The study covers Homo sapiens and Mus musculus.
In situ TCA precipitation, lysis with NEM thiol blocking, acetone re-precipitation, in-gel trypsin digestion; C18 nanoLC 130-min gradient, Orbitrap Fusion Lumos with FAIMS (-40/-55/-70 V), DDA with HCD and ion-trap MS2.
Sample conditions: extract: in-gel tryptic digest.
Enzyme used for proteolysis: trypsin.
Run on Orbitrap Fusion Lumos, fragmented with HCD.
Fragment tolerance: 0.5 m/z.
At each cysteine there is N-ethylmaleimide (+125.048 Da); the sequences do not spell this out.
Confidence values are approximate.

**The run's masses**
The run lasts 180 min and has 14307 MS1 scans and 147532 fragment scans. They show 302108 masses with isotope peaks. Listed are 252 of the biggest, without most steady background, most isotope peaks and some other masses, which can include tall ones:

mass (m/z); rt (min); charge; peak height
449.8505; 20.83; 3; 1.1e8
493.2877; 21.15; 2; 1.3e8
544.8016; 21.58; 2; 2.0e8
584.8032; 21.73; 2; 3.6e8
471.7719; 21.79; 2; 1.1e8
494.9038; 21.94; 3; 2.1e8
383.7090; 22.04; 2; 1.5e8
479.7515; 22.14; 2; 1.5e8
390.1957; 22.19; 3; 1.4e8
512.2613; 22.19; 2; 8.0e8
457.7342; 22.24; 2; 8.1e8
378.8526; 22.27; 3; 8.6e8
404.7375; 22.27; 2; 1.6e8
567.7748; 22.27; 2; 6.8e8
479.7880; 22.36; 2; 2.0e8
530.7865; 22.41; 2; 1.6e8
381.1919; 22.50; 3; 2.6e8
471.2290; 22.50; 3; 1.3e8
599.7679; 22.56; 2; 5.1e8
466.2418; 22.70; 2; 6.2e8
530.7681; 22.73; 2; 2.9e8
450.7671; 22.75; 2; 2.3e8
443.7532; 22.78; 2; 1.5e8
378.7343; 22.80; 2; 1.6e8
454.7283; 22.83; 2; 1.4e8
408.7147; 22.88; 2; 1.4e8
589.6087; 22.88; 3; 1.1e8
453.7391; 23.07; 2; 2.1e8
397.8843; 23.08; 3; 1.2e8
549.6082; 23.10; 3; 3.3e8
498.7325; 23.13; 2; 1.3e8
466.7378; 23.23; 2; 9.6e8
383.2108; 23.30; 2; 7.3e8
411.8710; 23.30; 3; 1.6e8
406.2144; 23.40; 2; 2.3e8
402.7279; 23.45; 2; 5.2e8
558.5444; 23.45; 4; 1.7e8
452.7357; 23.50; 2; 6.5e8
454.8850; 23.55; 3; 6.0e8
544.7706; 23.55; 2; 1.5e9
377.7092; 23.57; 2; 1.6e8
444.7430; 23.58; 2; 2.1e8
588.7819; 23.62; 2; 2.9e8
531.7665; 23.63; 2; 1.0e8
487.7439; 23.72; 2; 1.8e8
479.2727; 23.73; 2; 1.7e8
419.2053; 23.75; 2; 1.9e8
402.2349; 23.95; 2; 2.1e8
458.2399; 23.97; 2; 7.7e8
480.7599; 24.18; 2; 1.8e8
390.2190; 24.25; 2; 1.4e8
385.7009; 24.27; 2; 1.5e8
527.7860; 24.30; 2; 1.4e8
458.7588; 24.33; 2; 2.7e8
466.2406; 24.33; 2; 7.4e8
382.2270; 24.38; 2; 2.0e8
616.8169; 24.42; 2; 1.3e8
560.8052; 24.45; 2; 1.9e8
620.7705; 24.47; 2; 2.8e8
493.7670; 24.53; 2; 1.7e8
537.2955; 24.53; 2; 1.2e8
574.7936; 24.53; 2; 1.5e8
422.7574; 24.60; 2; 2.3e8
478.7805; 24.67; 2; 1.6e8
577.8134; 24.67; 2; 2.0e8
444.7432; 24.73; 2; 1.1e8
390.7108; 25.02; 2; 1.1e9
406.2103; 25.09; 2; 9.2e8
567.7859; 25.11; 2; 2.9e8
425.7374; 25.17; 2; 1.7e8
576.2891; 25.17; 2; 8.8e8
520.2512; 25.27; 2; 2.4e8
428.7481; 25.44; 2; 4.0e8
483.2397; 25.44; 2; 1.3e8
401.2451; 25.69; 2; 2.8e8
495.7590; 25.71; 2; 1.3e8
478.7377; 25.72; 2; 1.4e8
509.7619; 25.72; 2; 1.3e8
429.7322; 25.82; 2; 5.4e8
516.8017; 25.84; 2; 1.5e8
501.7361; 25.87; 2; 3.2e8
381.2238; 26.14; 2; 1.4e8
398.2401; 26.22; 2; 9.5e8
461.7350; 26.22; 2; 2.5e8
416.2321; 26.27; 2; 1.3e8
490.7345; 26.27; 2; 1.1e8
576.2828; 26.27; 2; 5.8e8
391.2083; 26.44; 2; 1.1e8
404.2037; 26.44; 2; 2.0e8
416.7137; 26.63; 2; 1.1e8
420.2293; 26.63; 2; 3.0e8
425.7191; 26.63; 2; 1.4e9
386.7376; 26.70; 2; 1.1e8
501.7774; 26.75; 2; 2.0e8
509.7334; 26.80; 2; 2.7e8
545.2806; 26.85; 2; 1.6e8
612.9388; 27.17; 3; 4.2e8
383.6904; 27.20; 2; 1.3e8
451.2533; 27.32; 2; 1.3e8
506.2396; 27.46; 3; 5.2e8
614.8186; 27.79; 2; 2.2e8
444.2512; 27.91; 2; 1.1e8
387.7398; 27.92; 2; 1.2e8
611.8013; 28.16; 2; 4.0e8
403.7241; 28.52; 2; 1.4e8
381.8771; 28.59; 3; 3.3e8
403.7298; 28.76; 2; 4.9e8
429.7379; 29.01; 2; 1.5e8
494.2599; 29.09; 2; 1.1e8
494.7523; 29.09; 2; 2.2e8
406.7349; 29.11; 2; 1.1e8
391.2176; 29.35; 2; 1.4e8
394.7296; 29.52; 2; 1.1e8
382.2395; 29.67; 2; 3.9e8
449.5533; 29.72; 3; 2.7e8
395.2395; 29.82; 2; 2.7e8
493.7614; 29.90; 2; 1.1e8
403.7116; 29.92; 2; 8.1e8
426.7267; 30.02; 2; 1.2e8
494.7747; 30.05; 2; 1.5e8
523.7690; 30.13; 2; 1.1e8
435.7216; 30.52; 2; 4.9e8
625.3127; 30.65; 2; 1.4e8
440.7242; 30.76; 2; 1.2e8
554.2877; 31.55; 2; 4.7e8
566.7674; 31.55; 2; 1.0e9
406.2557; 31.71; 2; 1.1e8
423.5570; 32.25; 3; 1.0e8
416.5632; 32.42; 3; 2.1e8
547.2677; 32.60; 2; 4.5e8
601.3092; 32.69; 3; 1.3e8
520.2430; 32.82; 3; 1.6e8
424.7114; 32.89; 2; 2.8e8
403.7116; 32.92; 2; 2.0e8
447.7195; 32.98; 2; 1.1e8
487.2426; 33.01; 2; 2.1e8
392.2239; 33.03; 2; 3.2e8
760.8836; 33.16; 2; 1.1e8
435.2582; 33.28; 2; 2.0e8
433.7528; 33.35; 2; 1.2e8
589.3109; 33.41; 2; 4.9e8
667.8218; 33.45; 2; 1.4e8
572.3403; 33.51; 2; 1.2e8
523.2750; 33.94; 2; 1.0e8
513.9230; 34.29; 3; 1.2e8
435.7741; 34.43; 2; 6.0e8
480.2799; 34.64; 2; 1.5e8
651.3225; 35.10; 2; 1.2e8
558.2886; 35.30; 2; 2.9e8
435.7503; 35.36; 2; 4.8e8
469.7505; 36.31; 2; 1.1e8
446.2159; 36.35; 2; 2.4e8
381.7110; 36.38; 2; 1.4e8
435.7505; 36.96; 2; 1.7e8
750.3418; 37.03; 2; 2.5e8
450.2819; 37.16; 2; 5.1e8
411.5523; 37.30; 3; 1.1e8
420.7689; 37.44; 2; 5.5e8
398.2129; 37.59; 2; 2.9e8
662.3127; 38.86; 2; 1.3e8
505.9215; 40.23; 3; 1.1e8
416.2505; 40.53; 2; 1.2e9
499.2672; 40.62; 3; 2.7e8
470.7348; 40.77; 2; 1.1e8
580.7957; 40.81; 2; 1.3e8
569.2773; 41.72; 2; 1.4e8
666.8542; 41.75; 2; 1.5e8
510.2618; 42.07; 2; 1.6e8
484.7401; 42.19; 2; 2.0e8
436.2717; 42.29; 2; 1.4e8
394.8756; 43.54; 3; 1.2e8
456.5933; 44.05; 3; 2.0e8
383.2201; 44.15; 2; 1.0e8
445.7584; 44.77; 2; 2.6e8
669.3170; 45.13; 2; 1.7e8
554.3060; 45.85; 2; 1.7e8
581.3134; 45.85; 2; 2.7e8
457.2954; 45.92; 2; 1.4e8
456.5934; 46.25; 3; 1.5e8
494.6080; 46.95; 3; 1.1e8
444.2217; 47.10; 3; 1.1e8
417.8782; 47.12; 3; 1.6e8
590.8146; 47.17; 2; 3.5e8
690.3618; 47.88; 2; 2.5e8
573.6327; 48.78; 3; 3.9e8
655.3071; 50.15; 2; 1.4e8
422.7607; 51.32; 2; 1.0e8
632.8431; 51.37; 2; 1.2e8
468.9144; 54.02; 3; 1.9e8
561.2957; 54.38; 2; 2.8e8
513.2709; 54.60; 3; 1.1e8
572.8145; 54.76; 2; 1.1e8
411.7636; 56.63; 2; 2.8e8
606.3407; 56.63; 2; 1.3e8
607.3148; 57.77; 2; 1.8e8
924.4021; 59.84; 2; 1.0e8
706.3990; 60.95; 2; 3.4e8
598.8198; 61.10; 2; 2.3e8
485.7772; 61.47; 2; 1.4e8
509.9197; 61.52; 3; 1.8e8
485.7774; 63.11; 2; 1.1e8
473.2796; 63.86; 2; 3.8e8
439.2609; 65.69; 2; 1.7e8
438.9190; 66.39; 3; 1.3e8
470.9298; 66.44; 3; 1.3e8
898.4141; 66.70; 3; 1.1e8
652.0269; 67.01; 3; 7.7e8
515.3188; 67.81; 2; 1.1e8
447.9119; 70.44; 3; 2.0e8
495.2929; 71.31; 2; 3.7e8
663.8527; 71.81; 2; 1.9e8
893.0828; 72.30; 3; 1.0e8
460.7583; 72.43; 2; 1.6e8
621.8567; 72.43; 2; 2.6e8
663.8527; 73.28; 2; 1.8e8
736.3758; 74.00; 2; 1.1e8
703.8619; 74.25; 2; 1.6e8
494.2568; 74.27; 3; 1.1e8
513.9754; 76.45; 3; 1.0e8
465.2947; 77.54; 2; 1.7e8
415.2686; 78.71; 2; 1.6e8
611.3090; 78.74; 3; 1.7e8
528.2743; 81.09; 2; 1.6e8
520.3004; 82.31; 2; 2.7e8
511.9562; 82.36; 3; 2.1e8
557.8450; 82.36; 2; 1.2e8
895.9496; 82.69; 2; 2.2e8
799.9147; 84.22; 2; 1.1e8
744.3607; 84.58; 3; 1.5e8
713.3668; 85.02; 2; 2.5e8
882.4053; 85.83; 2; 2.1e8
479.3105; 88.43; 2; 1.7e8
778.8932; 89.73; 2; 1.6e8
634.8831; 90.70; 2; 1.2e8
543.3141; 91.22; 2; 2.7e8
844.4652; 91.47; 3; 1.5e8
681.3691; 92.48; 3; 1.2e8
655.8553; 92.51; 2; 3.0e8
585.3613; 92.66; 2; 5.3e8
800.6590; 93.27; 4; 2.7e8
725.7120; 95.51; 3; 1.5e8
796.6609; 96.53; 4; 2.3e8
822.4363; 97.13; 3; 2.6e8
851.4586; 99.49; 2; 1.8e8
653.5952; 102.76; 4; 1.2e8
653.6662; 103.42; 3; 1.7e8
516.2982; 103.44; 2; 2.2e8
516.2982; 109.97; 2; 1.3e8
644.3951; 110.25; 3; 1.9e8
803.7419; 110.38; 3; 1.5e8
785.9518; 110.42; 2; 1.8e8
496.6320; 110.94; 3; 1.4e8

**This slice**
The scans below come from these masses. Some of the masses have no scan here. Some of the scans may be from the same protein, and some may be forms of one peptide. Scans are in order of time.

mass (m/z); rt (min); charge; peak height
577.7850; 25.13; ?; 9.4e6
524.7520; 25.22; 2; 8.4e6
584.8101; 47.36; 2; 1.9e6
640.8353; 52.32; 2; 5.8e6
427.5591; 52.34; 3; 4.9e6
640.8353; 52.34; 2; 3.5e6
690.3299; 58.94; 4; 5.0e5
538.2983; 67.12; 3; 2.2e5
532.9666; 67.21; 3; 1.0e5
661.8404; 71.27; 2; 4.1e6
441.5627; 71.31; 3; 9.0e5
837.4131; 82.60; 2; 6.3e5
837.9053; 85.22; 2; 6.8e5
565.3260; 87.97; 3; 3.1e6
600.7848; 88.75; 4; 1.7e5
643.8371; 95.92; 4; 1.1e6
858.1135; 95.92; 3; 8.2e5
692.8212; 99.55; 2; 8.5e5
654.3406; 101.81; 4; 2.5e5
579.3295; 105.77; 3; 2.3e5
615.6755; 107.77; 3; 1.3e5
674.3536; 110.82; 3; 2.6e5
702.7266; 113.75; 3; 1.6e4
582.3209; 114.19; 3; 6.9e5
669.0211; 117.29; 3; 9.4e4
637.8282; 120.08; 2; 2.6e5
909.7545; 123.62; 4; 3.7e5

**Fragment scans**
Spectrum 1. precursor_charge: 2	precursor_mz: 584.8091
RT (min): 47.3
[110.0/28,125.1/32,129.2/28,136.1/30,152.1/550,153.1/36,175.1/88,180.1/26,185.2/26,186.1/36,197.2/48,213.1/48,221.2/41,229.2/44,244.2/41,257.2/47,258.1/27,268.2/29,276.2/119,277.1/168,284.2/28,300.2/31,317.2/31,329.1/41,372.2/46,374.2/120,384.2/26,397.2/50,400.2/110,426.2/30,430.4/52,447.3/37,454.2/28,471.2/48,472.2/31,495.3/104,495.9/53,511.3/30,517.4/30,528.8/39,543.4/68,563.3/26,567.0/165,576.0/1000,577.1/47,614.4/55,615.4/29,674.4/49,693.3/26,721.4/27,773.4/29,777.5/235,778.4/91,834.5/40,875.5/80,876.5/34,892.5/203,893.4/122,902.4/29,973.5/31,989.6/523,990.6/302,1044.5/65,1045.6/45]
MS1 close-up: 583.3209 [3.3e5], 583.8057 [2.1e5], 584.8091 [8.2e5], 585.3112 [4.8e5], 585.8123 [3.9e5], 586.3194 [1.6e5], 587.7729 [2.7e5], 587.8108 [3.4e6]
Peak annotations: 175.1 (y1 +R); 317.2 (y3 +AA); 430.4 (y4 +L); 543.4 (y5 +I); 614.4 (y6 +A); 777.5 (y7 +Y); 892.5 (y8 +D); 989.6 (y9 +P); 495.3 (y9++); 180.1 (b1 +[+42.0106]-H); 277.1 (b2 +P); 229.2 (y2-NH3); 300.2 (y3-NH3); 875.5 (y8-NH3); 374.2 (b3-H2O); 721.4 (b6-H2O); 834.5 (b7-H2O); 152.1 (a1); 576.0 (prec-H2O++); 110.0 (immonium H); 136.1 (immonium Y); 615.4 (y6 M+1); 778.4 (y7 M+1); 876.5 (y8-NH3 M+1); 893.4 (y8 M+1); 990.6 (y9 M+1)
Plausible peptides:
1. [+42.0106]-HPDYAILAAR [likely, 80%]

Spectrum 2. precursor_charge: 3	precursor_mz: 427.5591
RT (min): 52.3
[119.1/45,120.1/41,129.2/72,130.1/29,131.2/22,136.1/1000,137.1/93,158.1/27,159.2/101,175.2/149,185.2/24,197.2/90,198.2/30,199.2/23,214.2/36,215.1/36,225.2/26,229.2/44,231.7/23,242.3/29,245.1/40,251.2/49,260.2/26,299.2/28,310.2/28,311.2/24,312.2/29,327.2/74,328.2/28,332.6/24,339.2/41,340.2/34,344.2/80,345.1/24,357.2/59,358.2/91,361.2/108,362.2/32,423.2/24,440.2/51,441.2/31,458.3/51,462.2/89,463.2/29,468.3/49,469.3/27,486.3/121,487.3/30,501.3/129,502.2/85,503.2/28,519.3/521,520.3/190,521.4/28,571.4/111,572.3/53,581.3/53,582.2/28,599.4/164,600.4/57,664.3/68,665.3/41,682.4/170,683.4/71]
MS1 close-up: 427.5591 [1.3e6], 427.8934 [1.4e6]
Peak annotations: 175.2 (y1 +R); 361.2 (y2 +W); 462.2 (y3 +T); 519.3 (y4 +G); 682.4 (y5 +Y); 242.3 (b2 +KL); 357.2 (b3 +D); 486.3 (b4 +E); 599.4 (b5 +L); 158.1 (y1-NH3); 344.2 (y2-NH3); 501.3 (y4-H2O); 225.2 (b2-NH3); 339.2 (b3-H2O); 468.3 (b4-H2O); 214.2 (a2); 136.1 (immonium Y); 159.2 (immonium W); 362.2 (y2 M+1); 463.2 (y3 M+1); 487.3 (b4 M+1); 600.4 (b5 M+1); 683.4 (y5 M+1)
Plausible peptides:
1. KLDELYGTWR [confident, 99%]

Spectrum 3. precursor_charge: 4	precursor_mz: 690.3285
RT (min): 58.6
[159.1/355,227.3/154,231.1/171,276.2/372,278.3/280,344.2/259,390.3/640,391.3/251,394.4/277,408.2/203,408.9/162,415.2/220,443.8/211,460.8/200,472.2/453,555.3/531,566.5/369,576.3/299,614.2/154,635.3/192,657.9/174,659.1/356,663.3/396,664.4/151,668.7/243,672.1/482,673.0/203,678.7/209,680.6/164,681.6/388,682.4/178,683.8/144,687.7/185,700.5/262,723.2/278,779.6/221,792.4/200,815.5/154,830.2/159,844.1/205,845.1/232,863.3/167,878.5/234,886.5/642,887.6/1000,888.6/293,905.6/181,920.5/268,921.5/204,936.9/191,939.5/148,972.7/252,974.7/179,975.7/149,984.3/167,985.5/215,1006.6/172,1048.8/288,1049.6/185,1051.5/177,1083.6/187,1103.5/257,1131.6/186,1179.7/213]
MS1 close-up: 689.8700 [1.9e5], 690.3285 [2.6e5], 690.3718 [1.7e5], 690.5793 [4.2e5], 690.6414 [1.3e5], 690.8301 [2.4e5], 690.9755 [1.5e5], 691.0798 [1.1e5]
Peak annotations: 390.3 (y4); 576.3 (y5 +W); 663.3 (y6 +S); 792.4 (y7 +E); 863.3 (y8 +A); 1051.5 (y10 +TS); 1179.7 (y11 +Q); 659.1 (y12++ +H); 687.7 (y13++ +G); 723.2 (y14++ +A); 779.6 (y15++ +L); 844.1 (y16++ +E); 887.6 (y17++ +S); 936.9 (y18++ +V); 972.7 (y19++ +A); 555.3 (b4); 278.3 (b4++); 815.5 (b6 +PY); 408.2 (b6++); 886.5 (b7 +A); 443.8 (b7++); 985.5 (b8 +V); 657.9 (b11++ +SEL); 984.3 (b18++); 1048.8 (b19++ +E); 635.3 (b5-NH3); 939.5 (b17-H2O++); 159.1 (immonium W); 664.4 (y6 M+1)
Plausible peptides:
1. [+42.0106]-NNRQPYAVSELAGHQTSAESWGTGR [possible, 60%]

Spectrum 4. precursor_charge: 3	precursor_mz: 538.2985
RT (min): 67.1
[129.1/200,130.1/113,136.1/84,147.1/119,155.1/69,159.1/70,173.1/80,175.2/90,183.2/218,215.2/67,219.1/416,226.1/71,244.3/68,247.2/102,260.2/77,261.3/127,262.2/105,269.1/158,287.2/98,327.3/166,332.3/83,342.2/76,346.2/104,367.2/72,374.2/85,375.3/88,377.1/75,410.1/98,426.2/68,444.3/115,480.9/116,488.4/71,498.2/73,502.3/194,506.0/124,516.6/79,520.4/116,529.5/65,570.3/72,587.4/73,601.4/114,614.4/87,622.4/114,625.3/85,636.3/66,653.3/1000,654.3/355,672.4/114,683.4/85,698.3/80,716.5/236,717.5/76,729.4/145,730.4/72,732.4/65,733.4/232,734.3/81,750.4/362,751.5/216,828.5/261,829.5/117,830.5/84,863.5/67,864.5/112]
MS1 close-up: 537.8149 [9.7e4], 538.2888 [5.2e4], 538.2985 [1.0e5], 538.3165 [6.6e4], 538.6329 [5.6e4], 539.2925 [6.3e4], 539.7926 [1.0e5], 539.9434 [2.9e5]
Peak annotations: -
Plausible peptides: unidentified

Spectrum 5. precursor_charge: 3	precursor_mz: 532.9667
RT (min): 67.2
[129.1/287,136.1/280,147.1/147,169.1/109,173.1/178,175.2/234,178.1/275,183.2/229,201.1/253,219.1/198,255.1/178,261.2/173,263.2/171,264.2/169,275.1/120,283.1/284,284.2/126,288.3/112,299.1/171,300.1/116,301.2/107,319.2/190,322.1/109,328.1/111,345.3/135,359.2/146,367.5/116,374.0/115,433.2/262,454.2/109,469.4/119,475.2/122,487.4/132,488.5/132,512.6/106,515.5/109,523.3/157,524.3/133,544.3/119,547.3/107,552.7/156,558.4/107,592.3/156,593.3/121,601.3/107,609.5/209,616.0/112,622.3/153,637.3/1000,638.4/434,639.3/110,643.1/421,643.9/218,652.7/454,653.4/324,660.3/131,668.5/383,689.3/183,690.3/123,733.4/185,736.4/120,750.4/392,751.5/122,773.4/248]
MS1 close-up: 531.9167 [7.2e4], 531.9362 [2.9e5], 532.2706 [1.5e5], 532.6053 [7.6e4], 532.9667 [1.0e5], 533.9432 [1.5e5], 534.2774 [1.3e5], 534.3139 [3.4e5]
Peak annotations: 147.1 (y1 +K); 261.2 (y2 +N); 475.2 (y4 +TL); 622.3 (y5 +F); 750.4 (y6 +Q); 523.3 (b5); 637.3 (b6 +N); 319.2 (b6++); 488.5 (b9++ +PIQ); 638.4 (b6 M+1); 751.5 (y6 M+1)
Plausible peptides:
1. [+26.0157]-TRPAANPIQFTLNK [likely, 80%]

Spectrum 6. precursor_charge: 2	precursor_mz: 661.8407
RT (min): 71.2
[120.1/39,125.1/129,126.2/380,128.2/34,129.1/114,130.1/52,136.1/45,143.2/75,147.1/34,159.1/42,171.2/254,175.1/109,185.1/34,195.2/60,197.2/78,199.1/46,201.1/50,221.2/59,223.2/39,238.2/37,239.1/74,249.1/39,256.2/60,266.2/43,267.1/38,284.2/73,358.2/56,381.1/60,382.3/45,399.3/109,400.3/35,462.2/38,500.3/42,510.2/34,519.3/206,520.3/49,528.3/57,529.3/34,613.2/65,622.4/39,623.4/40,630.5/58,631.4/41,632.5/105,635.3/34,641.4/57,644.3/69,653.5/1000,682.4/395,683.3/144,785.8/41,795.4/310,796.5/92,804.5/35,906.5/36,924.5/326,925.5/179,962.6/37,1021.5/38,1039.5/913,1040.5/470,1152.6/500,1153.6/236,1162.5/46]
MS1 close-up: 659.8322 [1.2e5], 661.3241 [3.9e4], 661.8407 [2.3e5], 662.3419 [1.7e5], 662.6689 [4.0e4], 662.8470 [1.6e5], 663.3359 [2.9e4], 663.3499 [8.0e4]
Against scan 2, the neutral mass is about 42.01 Da heavier. Shared peaks include scan 2's y1, y3, y4 and y5. Moved by the same mass: scan 2's b2 to 284.2, b3 to 399.3, b4 to 528.3, b5 to 641.4.
Peak annotations: 175.1 (y1 +R); 462.2 (y3 +TW); 519.3 (y4 +G); 682.4 (y5 +Y); 795.4 (y6 +L); 924.5 (y7 +E); 1039.5 (y8 +D); 1152.6 (y9 +L); 171.2 (b1 +[+42.0106]-K); 284.2 (b2 +L); 399.3 (b3 +D); 528.3 (b4 +E); 641.4 (b5 +L); 804.5 (b6 +Y); 962.6 (b8 +GT); 906.5 (y7-H2O); 1021.5 (y8-H2O); 266.2 (b2-H2O); 381.1 (b3-H2O); 510.2 (b4-H2O); 623.4 (b5-H2O); 143.2 (a1); 256.2 (a2); 500.3 (a4); 136.1 (immonium Y); 159.1 (immonium W); 400.3 (b3 M+1); 683.3 (y5 M+1); 796.5 (y6 M+1); 925.5 (y7 M+1); 1040.5 (y8 M+1); 1153.6 (y9 M+1)
Plausible peptides:
1. [+42.0106]-KLDELYGTWR [probable, 90%]

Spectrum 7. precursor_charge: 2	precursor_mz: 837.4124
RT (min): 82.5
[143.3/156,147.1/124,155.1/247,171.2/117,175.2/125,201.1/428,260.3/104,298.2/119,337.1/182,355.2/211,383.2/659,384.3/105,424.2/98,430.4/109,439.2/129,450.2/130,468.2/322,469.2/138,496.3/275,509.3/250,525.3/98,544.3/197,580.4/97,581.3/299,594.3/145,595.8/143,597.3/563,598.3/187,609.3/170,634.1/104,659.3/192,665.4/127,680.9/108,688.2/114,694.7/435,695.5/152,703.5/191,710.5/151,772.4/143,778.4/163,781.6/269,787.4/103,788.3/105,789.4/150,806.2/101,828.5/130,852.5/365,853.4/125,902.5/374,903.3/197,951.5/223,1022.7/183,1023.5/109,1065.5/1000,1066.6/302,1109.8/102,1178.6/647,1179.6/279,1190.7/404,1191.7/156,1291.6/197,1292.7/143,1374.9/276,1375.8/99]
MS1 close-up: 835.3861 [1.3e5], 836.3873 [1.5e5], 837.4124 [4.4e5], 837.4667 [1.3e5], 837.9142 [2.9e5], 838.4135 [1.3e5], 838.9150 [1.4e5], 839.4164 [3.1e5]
Peak annotations: 147.1 (y1 +K); 260.3 (y2 +I); 430.4 (y4 +GI); 544.3 (y5 +N); 659.3 (y6 +D); 788.3 (y7 +E); 902.5 (y8 +N); 1065.5 (y9 +Y); 1178.6 (y10 +I); 1291.6 (y11 +I); 155.1 (b2 +GP); 383.2 (b3 +C); 496.3 (b4 +I); 609.3 (b5 +I); 772.4 (b6 +Y); 355.2 (a3); 468.2 (a4); 581.3 (a5); 828.5 (prec-H2O++); 384.3 (b3 M+1); 903.3 (y8 M+1); 1066.6 (y9 M+1); 1179.6 (y10 M+1); 1292.7 (y11 M+1)
Plausible peptides:
1. GPCIIYNEDNGIIK [confident, 99%]

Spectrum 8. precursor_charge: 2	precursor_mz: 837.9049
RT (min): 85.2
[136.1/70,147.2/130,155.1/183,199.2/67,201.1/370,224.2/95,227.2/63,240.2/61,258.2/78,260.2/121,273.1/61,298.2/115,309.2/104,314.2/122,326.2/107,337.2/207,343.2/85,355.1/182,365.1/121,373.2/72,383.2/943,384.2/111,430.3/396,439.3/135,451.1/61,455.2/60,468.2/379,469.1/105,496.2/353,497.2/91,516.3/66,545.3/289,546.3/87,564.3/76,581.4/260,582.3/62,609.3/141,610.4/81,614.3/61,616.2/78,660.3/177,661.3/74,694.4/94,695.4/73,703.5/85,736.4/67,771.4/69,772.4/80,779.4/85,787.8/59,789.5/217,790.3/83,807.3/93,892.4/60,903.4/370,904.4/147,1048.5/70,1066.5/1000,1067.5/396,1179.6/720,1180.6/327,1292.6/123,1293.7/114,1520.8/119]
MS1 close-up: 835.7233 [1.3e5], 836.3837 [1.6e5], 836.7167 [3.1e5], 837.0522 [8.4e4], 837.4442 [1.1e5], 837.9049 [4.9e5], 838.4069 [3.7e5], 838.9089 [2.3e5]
Against scan 7, the neutral mass is about 0.98 Da heavier. Shared peaks include scan 7's b2, b3, b4, b5, b6, y1, y2 and y4.
Peak annotations: 147.2 (y1 +K); 260.2 (y2 +I); 373.2 (y3 +I); 430.3 (y4 +G); 545.3 (y5 +N[+0.9840]); 660.3 (y6 +D); 789.5 (y7 +E); 903.4 (y8 +N); 1066.5 (y9 +Y); 1179.6 (y10 +I); 1292.6 (y11 +I); 1520.8 (y12 +C); 155.1 (b2 +GP); 383.2 (b3 +C); 496.2 (b4 +I); 609.3 (b5 +I); 772.4 (b6 +Y); 771.4 (y7-H2O); 1048.5 (y9-H2O); 365.1 (b3-H2O); 355.1 (a3); 468.2 (a4); 581.4 (a5); 136.1 (immonium Y); 384.2 (b3 M+1); 497.2 (b4 M+1); 546.3 (y5 M+1); 661.3 (y6 M+1); 790.3 (y7 M+1); 904.4 (y8 M+1); 1067.5 (y9 M+1); 1180.6 (y10 M+1); 1293.7 (y11 M+1)
Plausible peptides:
1. GPCIIYNEDN[+0.9840]GIIK [confident, 99%]

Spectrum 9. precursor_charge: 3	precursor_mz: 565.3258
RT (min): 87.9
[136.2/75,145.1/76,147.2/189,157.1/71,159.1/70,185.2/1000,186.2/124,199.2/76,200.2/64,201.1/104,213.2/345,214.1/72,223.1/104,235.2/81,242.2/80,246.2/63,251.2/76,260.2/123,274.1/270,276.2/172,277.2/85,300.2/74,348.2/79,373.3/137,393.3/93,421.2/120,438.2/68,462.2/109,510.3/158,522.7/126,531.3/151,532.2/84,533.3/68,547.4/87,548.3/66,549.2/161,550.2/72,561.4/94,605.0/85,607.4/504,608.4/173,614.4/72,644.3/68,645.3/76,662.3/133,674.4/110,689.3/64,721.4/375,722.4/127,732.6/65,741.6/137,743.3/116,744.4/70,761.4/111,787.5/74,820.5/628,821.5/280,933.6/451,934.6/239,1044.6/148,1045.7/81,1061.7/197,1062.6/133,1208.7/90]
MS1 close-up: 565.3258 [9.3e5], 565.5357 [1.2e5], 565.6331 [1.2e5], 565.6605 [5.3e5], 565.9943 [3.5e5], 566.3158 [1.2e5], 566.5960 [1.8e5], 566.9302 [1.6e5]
Peak annotations: 147.2 (y1 +K); 260.2 (y2 +L); 373.3 (y3 +L); 510.3 (y4 +H); 607.4 (y5 +P); 721.4 (y6 +N); 820.5 (y7 +V); 933.6 (y8 +I); 1061.7 (y9 +Q); 531.3 (y9++); 1208.7 (y10 +F); 605.0 (y10++); 741.6 (y13++ +SGE); 213.2 (b2 +VL); 300.2 (b3 +S); 761.4 (b7); 242.2 (y2-H2O); 1044.6 (y9-NH3); 185.2 (a2); 608.4 (y5 M+1); 722.4 (y6 M+1); 821.5 (y7 M+1); 934.6 (y8 M+1); 1045.7 (y9-NH3 M+1); 1062.6 (y9 M+1)
Plausible peptides:
1. VLSGEFQIVNPHLLK [confident, 99%]

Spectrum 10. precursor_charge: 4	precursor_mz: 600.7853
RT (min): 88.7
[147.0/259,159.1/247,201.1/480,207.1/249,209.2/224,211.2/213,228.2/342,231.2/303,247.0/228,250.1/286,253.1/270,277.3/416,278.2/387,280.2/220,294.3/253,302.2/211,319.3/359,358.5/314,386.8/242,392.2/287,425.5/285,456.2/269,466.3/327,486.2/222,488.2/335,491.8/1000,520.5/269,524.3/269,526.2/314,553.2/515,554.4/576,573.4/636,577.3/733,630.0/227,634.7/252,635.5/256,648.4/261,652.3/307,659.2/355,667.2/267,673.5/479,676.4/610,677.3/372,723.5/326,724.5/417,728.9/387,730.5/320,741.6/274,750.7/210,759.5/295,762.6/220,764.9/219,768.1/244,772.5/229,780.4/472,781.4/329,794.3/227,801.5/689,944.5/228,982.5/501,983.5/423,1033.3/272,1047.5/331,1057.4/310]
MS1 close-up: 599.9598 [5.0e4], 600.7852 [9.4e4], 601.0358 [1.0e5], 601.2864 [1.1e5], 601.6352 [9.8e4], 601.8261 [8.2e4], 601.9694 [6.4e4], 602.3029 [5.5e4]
Peak annotations: 147.0 (y1 +K); 319.3 (y3 +N[+0.9840]G); 456.2 (y4 +H); 553.2 (y5 +P); 277.3 (y5++); 667.2 (y6 +N); 780.4 (y7 +I); 1057.4 (y9 +NY); 228.2 (b2 +KV); 577.3 (b5 +FSD); 676.4 (b6 +V); 302.2 (y3-NH3); 211.2 (b2-NH3)
Plausible peptides:
1. KVFSDVM[+15.9949]EDLYNYINPHN[+0.9840]GK [probable, 95%]

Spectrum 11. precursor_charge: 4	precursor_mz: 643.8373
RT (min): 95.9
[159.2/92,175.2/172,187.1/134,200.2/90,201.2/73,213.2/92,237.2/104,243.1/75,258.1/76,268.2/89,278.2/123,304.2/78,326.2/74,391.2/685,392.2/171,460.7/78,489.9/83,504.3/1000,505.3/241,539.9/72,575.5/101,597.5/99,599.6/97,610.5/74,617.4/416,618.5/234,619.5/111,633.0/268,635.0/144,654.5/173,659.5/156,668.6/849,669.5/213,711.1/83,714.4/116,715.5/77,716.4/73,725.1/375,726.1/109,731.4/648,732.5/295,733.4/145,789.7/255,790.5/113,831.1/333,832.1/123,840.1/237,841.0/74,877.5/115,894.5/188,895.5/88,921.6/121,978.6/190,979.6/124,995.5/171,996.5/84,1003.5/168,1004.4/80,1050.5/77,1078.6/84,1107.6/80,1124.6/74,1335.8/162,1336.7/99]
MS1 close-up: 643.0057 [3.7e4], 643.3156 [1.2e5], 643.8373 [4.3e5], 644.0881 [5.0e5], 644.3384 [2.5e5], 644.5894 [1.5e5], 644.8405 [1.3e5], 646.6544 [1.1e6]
Peak annotations: 175.2 (y1 +R); 304.2 (y2 +E); 391.2 (y3 +S); 504.3 (y4 +L); 617.4 (y5 +L); 731.4 (y6 +N); 894.5 (y7 +Y); 995.5 (y8 +T); 1124.6 (y9 +E); 187.1 (b2 +VS); 1078.6 (b10); 539.9 (b10++); 597.5 (b11++ +D); 633.0 (b12++ +A); 1335.8 (b13 +A); 668.6 (b13++); 725.1 (b14++ +I); 789.7 (b15++ +E); 840.1 (b16++ +T); 921.6 (b17++ +Y); 714.4 (y6-NH3); 877.5 (y7-NH3); 1107.6 (y9-NH3); 268.2 (b3-H2O); 326.2 (b4-NH3); 659.5 (b13-H2O++); 831.1 (b16-H2O++); 159.2 (a2); 258.1 (a3); 978.6 (b18++ or y8-NH3); 392.2 (y3 M+1); 505.3 (y4 M+1); 732.5 (y6 M+1); 895.5 (y7 M+1); 996.5 (y8 M+1); 1336.7 (b13 M+1)
Plausible peptides:
1. VSVGIHKEDIDAAIETYNLLSER [confident, 99%]

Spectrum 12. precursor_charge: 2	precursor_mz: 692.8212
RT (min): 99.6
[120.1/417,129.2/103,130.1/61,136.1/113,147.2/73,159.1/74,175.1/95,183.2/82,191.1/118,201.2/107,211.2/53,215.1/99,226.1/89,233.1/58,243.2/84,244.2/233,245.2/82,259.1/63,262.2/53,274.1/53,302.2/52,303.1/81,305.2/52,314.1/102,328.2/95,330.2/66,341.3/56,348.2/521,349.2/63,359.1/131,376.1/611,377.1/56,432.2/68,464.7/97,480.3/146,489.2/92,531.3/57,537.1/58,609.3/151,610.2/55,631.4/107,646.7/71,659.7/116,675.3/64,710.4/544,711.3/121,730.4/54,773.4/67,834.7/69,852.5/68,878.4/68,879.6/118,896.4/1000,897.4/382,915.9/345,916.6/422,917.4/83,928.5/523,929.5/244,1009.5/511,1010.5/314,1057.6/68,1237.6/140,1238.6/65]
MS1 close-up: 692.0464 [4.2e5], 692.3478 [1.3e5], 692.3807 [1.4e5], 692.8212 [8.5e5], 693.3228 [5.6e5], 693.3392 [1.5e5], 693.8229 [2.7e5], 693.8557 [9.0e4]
Peak annotations: 175.1 (y1 +R); 480.3 (y4 +SAF); 609.3 (y5 +E); 710.4 (y6 +T); 896.4 (y7 +W); 1009.5 (y8 +I); 1237.6 (y9 +C); 376.1 (b2 +FC); 489.2 (b3 +I); 675.3 (b4 +W); 878.4 (y7-H2O); 359.1 (b2-NH3); 348.2 (a2); 159.1 (immonium W); 377.1 (b2 M+1); 610.2 (y5 M+1); 711.3 (y6 M+1); 897.4 (y7 M+1); 1010.5 (y8 M+1); 1238.6 (y9 M+1)
Plausible peptides:
1. FCIWTESAFR [confident, 99%]

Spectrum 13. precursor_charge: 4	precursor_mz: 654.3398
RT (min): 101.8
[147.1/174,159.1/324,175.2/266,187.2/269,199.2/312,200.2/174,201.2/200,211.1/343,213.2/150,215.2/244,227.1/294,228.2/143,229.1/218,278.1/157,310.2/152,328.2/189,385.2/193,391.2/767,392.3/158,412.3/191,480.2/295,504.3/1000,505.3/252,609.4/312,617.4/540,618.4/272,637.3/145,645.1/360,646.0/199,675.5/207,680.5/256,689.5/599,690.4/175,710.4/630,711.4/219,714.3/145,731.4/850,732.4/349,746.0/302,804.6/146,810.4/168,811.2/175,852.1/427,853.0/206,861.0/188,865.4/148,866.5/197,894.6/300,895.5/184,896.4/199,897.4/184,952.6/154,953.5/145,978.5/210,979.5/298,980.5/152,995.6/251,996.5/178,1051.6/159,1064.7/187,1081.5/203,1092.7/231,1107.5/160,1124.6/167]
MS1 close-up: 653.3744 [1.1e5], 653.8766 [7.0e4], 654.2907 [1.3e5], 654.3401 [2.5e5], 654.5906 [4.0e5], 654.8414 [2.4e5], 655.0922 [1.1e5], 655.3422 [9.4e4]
Compared with scan 11, the neutral mass is about 42.01 Da heavier. The peaks in common include scan 11's y1, y3, y4, y5, y6, y7, y8 and y9. Moved by the same mass, divided by the ion's charge: scan 11's b2 to 229.1, b13++ to 689.5, b14++ to 746.0, b15++ to 810.4, b16++ to 861.0.
Peak annotations: 175.2 (y1 +R); 391.2 (y3 +SE); 504.3 (y4 +L); 617.4 (y5 +L); 731.4 (y6 +N); 894.6 (y7 +Y); 995.6 (y8 +T); 1124.6 (y9 +E); 804.6 (y14++); 229.1 (b2 +[+42.0106]-VS); 328.2 (b3 +V); 385.2 (b4 +G); 689.5 (b13++); 746.0 (b14++ +I); 810.4 (b15++ +E); 861.0 (b16++ +T); 978.5 (y8-NH3); 1107.5 (y9-NH3); 211.1 (b2-H2O); 310.2 (b3-H2O); 609.4 (b11-H2O++); 645.1 (b12-H2O++); 680.5 (b13-H2O++); 852.1 (b16-H2O++); 201.2 (a2); 1092.7 (a10); 392.3 (y3 M+1); 505.3 (y4 M+1); 732.4 (y6 M+1); 895.5 (y7 M+1); 996.5 (y8 M+1)
Plausible peptides:
1. [+42.0106]-VSVGIHKEDIDAAIETYNLLSER [likely, 80%]

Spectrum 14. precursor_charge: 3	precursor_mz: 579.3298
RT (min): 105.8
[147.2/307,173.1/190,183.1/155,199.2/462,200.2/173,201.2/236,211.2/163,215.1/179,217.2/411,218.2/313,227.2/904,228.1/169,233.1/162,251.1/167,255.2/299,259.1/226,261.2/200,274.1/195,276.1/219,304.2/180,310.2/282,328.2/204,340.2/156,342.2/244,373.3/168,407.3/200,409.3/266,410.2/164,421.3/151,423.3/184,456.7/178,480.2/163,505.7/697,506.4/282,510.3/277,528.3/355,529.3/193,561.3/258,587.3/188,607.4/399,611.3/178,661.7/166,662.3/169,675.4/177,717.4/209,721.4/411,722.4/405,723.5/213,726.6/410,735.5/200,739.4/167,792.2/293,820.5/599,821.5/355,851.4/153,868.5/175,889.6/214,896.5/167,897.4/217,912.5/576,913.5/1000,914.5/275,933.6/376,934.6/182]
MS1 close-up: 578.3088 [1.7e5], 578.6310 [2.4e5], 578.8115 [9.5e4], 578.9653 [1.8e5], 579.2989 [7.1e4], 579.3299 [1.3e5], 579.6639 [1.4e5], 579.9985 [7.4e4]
Relative to scan 9, the neutral mass is about 42.01 Da heavier. Recurring here: that scan's y1, y3, y4, y5, y6, y7 and y8. Shifted by that mass: scan 9's b2 to 255.2, b3 to 342.2.
Peak annotations: 147.2 (y1 +K); 373.3 (y3 +LL); 510.3 (y4 +H); 607.4 (y5 +P); 304.2 (y5++); 721.4 (y6 +N); 820.5 (y7 +V); 933.6 (y8 +I); 255.2 (b2 +[+42.0106]-VL); 342.2 (b3 +S); 528.3 (b5 +GE); 675.4 (b6 +F); 227.2 (a2); 821.5 (y7 M+1); 934.6 (y8 M+1)
Plausible peptides:
1. [+42.0106]-VLSGEFQIVNPHLLK [probable, 90%]

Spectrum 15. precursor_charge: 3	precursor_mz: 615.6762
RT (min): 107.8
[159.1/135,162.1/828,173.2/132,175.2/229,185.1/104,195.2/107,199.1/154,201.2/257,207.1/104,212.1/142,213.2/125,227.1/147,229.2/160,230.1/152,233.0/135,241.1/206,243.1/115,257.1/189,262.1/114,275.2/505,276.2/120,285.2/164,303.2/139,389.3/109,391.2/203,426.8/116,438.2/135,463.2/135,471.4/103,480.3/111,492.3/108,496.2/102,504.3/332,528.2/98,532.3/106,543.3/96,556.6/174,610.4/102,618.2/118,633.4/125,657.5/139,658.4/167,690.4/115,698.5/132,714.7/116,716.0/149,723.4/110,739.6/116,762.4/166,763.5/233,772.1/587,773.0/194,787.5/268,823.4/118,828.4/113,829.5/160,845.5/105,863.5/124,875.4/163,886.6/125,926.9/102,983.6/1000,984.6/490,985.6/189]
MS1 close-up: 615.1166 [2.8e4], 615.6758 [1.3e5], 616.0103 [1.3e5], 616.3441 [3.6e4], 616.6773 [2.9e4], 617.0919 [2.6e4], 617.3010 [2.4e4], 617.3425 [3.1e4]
Peak annotations: 175.2 (y1 +R); 391.2 (y3 +SE); 504.3 (y4 +L); 787.5 (y7 +GLL); 886.6 (y8 +V); 983.6 (y9 +P); 492.3 (y9++); 556.6 (y10++ +K); 657.5 (y12++ +TT); 772.1 (y14++ +ND); 828.4 (y15++ +L); 303.2 (b2 +[+42.0106]-FL); 532.3 (b4 +ND); 480.3 (b8++); 285.2 (b2-H2O); 162.1 (a1); 275.2 (a2); 389.3 (a3); 984.6 (y9 M+1)
Plausible peptides:
1. [+42.0106]-FLNDTTKPVGLLLSER [probable, 85%]

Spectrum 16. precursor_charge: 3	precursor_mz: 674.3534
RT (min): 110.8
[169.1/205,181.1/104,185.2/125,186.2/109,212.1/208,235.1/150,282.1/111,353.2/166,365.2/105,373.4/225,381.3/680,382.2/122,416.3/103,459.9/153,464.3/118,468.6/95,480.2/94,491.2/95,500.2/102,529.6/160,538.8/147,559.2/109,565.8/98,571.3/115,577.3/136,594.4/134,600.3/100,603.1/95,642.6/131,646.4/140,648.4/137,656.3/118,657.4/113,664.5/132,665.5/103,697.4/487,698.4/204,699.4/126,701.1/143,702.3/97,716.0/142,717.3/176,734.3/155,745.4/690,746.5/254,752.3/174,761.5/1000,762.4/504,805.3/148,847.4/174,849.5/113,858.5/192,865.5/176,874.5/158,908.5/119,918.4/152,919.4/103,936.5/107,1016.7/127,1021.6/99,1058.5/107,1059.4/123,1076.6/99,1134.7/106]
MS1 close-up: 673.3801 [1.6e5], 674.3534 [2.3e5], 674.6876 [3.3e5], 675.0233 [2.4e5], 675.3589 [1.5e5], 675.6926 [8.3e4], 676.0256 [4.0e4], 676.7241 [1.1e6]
Peak annotations: 381.3 (y3 +M[+15.9949]SK); 480.2 (y4 +V); 664.5 (y6 +AL); 761.5 (y7 +P); 874.5 (y8 +L); 235.1 (b2 +YA); 734.3 (b6); 847.4 (b7 +L); 918.4 (b8 +A); 1076.6 (b10 +AS); 538.8 (b10++); 646.4 (y6-H2O); 1058.5 (b10-H2O); 382.2 (y3 M+1); 762.4 (y7 M+1); 919.4 (b8 M+1)
Plausible peptides:
1. YAICSALAASALPALVM[+15.9949]SK [confident, 99%]

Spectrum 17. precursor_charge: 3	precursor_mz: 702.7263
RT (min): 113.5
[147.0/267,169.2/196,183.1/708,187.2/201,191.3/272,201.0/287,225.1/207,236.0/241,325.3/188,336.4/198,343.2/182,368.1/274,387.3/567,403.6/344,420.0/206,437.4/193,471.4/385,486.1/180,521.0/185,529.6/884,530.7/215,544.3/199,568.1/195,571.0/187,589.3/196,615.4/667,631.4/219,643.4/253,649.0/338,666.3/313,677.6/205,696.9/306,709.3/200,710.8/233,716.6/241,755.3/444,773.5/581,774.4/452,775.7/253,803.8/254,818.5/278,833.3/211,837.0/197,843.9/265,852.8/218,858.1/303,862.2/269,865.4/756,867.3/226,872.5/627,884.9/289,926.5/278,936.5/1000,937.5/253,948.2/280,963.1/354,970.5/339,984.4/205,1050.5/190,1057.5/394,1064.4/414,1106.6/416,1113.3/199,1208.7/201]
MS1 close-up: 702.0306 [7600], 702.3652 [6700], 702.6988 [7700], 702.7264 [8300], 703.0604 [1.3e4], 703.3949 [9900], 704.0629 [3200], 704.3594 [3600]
Peak annotations: -
Plausible peptides: unassigned

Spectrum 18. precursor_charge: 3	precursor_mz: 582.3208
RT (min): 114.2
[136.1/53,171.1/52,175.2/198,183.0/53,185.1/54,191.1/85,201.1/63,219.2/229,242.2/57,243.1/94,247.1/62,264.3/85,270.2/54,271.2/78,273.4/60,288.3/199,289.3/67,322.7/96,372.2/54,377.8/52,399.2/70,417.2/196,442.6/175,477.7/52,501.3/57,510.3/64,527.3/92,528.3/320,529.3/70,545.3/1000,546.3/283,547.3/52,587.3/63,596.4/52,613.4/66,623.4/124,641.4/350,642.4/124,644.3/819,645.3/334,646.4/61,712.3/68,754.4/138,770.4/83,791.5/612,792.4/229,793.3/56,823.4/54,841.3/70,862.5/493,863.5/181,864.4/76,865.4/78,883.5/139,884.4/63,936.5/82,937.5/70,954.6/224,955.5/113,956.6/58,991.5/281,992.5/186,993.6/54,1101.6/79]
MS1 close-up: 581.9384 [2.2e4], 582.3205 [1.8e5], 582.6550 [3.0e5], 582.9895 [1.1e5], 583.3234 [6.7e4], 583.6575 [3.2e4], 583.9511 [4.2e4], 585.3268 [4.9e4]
Peak annotations: 175.2 (y1 +R); 288.3 (y2 +L); 417.2 (y3 +E); 545.3 (y4 +Q); 644.3 (y5 +V); 322.7 (y5++); 791.5 (y6 +F); 862.5 (y7 +A); 991.5 (y8 +E); 528.3 (b4); 641.4 (b5 +I); 754.4 (b6 +I); 377.8 (b6++); 883.5 (b7 +E); 442.6 (b7++); 954.6 (b8 +A); 477.7 (b8++); 1101.6 (b9 +F); 271.2 (y2-NH3); 527.3 (y4-H2O); 510.3 (b4-H2O); 623.4 (b5-H2O); 936.5 (b8-H2O); 242.2 (a2); 613.4 (a5); 529.3 (b4 M+1); 546.3 (y4 M+1); 642.4 (b5 M+1); 645.3 (y5 M+1); 792.4 (y6 M+1); 863.5 (y7 M+1); 884.4 (b7 M+1); 955.5 (b8 M+1); 992.5 (y8 M+1)
Plausible peptides:
1. [+42.0106]-VKEEIIEAFVQELR [probable, 90%]

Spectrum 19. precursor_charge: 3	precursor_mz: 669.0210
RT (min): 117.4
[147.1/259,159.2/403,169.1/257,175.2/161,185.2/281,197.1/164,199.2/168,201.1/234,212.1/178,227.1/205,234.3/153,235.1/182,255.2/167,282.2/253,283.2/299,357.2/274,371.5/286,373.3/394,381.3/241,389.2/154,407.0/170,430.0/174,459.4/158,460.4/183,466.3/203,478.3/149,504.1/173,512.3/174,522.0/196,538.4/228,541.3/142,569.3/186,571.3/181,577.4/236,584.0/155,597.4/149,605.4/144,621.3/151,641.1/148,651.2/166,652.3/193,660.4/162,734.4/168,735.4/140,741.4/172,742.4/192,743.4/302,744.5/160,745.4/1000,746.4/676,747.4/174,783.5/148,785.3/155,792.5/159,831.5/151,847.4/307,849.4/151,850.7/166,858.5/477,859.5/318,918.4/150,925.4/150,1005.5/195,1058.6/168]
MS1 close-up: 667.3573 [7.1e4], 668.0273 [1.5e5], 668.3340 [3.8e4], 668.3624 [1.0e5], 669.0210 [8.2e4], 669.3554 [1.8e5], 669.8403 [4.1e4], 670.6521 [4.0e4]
Against scan 16, the neutral mass is about 16.00 Da lighter. Recurring here: scan 16's b2, b6, b7 and b8. Shifted by that mass: scan 16's y7 to 745.4, y8 to 858.5.
Peak annotations: 147.1 (y1 +K); 234.3 (y2 +S); 577.4 (y5 +LVM); 745.4 (y7 +PA); 373.3 (y7++); 858.5 (y8 +L); 235.1 (b2 +YA); 734.4 (b6); 847.4 (b7 +L); 918.4 (b8 +A); 859.5 (y8 M+1)
Plausible peptides:
1. YAICSALAASALPALVMSK [confident, 99%]

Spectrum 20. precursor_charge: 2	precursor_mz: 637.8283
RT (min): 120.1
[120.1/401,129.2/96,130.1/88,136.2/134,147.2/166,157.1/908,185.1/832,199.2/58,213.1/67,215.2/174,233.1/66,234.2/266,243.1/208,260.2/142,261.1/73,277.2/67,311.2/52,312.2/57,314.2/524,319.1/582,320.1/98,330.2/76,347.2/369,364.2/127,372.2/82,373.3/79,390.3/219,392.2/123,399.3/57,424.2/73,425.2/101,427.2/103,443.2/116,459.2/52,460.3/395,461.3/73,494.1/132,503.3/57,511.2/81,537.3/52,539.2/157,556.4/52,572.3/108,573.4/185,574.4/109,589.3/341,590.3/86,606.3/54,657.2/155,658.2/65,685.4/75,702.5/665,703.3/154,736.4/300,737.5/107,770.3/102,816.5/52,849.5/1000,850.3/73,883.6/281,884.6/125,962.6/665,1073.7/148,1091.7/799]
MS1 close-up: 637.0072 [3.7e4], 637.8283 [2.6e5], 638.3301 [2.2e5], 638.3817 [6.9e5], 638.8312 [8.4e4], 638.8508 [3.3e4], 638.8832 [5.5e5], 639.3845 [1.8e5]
Peak annotations: 147.2 (y1 +K); 234.2 (y2 +S); 347.2 (y3 +I); 460.3 (y4 +L); 573.4 (y5 +L); 736.4 (y6 +Y); 883.6 (y7 +F); 392.2 (b2 +CY); 539.2 (b3 +F); 702.5 (b4 +Y); 129.2 (y1-H2O); 330.2 (y3-NH3); 556.4 (y5-NH3); 364.2 (a2); 511.2 (a3); 120.1 (immonium F); 136.2 (immonium Y); 461.3 (y4 M+1); 703.3 (b4 M+1); 737.5 (y6 M+1); 884.6 (y7 M+1)
Plausible peptides:
1. CYFYLLISK [confident, 99%]

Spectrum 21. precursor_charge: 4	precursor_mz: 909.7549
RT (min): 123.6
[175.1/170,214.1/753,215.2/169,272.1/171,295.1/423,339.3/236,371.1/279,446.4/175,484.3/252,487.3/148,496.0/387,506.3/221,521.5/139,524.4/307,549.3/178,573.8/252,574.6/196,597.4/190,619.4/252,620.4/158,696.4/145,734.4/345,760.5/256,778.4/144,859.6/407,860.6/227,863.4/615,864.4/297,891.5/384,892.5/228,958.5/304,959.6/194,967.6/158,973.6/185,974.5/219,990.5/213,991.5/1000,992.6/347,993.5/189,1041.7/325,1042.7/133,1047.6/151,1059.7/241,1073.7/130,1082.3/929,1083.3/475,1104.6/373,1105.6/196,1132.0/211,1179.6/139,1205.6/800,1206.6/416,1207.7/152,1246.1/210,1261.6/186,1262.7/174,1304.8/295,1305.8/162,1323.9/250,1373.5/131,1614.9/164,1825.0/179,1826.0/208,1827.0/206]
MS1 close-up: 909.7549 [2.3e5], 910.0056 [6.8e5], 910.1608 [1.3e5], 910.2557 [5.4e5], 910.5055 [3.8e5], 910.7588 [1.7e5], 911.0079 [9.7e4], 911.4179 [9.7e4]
Peak annotations: 175.1 (y1 +R); 506.3 (y4 +TTE); 619.4 (y5 +I); 734.4 (y6 +D); 863.4 (y7 +E); 991.5 (y8 +Q); 1104.6 (y9 +L); 1205.6 (y10 +T); 1304.8 (y11 +V); 1614.9 (y14 +PNV); 1825.0 (y16 +PL); 1082.3 (y19++ +PIK); 1132.0 (y20++ +V); 1246.1 (y22++ +DL); 1323.9 (y24++ +GV); 1373.5 (y25++ +V); 295.1 (b2 +FM[+15.9949]); 778.4 (b7); 891.5 (b8 +I); 446.4 (b8++); 990.5 (b9 +V); 1047.6 (b10 +G); 524.4 (b10++); 1261.6 (b12 +VD); 974.5 (y8-NH3); 760.5 (b7-H2O); 864.4 (y7 M+1); 892.5 (b8 M+1); 992.6 (y8 M+1); 1105.6 (y9 M+1); 1206.6 (y10 M+1); 1262.7 (b12 M+1); 1305.8 (y11 M+1); 1826.0 (y16 M+1)
Plausible peptides:
1. FM[+15.9949]PVSSLIVGVDLVPIKPLPNVVTLQEDITTER [confident, 99%]

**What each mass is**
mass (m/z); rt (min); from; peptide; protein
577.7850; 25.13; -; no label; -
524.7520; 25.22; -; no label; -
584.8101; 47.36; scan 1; [+42.0106]-HPDYAILAAR (uncertain); RRM1, if the peptide is right
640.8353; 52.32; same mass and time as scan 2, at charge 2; KLDELYGTWR; RPL4
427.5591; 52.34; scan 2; KLDELYGTWR; RPL4
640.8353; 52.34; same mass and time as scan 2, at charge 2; KLDELYGTWR; RPL4
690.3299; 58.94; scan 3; [+42.0106]-NNRQPYAVSELAGHQTSAESWGTGR (uncertain); RPL4, if the peptide is right
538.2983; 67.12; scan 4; no label; -
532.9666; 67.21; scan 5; [+26.0157]-TRPAANPIQFTLNK (uncertain); RRM1, if the peptide is right
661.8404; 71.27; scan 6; [+42.0106]-KLDELYGTWR; RPL4
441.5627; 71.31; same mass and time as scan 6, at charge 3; [+42.0106]-KLDELYGTWR; RPL4
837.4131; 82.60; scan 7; GPCIIYNEDNGIIK; RPL4
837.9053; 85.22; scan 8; GPCIIYNEDN[+0.9840]GIIK; RPL4
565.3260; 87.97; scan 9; VLSGEFQIVNPHLLK; RRM1
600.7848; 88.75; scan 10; KVFSDVM[+15.9949]EDLYNYINPHN[+0.9840]GK; RRM1
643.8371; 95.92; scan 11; VSVGIHKEDIDAAIETYNLLSER; RRM1
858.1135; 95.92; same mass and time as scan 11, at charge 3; VSVGIHKEDIDAAIETYNLLSER; RRM1
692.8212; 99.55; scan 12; FCIWTESAFR; RPL4
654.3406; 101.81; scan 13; [+42.0106]-VSVGIHKEDIDAAIETYNLLSER (uncertain); RRM1, if the peptide is right
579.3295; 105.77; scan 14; [+42.0106]-VLSGEFQIVNPHLLK; RRM1
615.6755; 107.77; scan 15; [+42.0106]-FLNDTTKPVGLLLSER; BCCIP
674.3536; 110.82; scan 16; YAICSALAASALPALVM[+15.9949]SK; RPL4
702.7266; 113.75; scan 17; no label; -
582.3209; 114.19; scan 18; [+42.0106]-VKEEIIEAFVQELR; VASP
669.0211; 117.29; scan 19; YAICSALAASALPALVMSK; RPL4
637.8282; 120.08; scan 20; CYFYLLISK; BCCIP
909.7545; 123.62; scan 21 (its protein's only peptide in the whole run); FM[+15.9949]PVSSLIVGVDLVPIKPLPNVVTLQEDITTER; Ftsj3 (rests on one peptide)

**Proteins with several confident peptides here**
- Scans 2, 6, 7, 8, 12, 16 and 19: 4 peptides of Large ribosomal subunit protein uL4 (RPL4, P36578, Homo sapiens). These scans cover residues 122-140, 206-219 and 249-268 of its 427 residues. Scan 3 may belong here too.
- Scans 9, 10, 11 and 14: 3 peptides of Ribonucleoside-diphosphate reductase large subunit (RRM1, P23921, Homo sapiens). These scans cover residues 92-111, 174-196 and 629-643 of its 792 residues. Scans 1, 5 and 13 may belong here too.
- Scans 15 and 20: 2 peptides of BRCA2 and CDKN1A-interacting protein (BCCIP, Q9P287, Homo sapiens). These scans cover residues 168-183 and 216-224 of its 314 residues.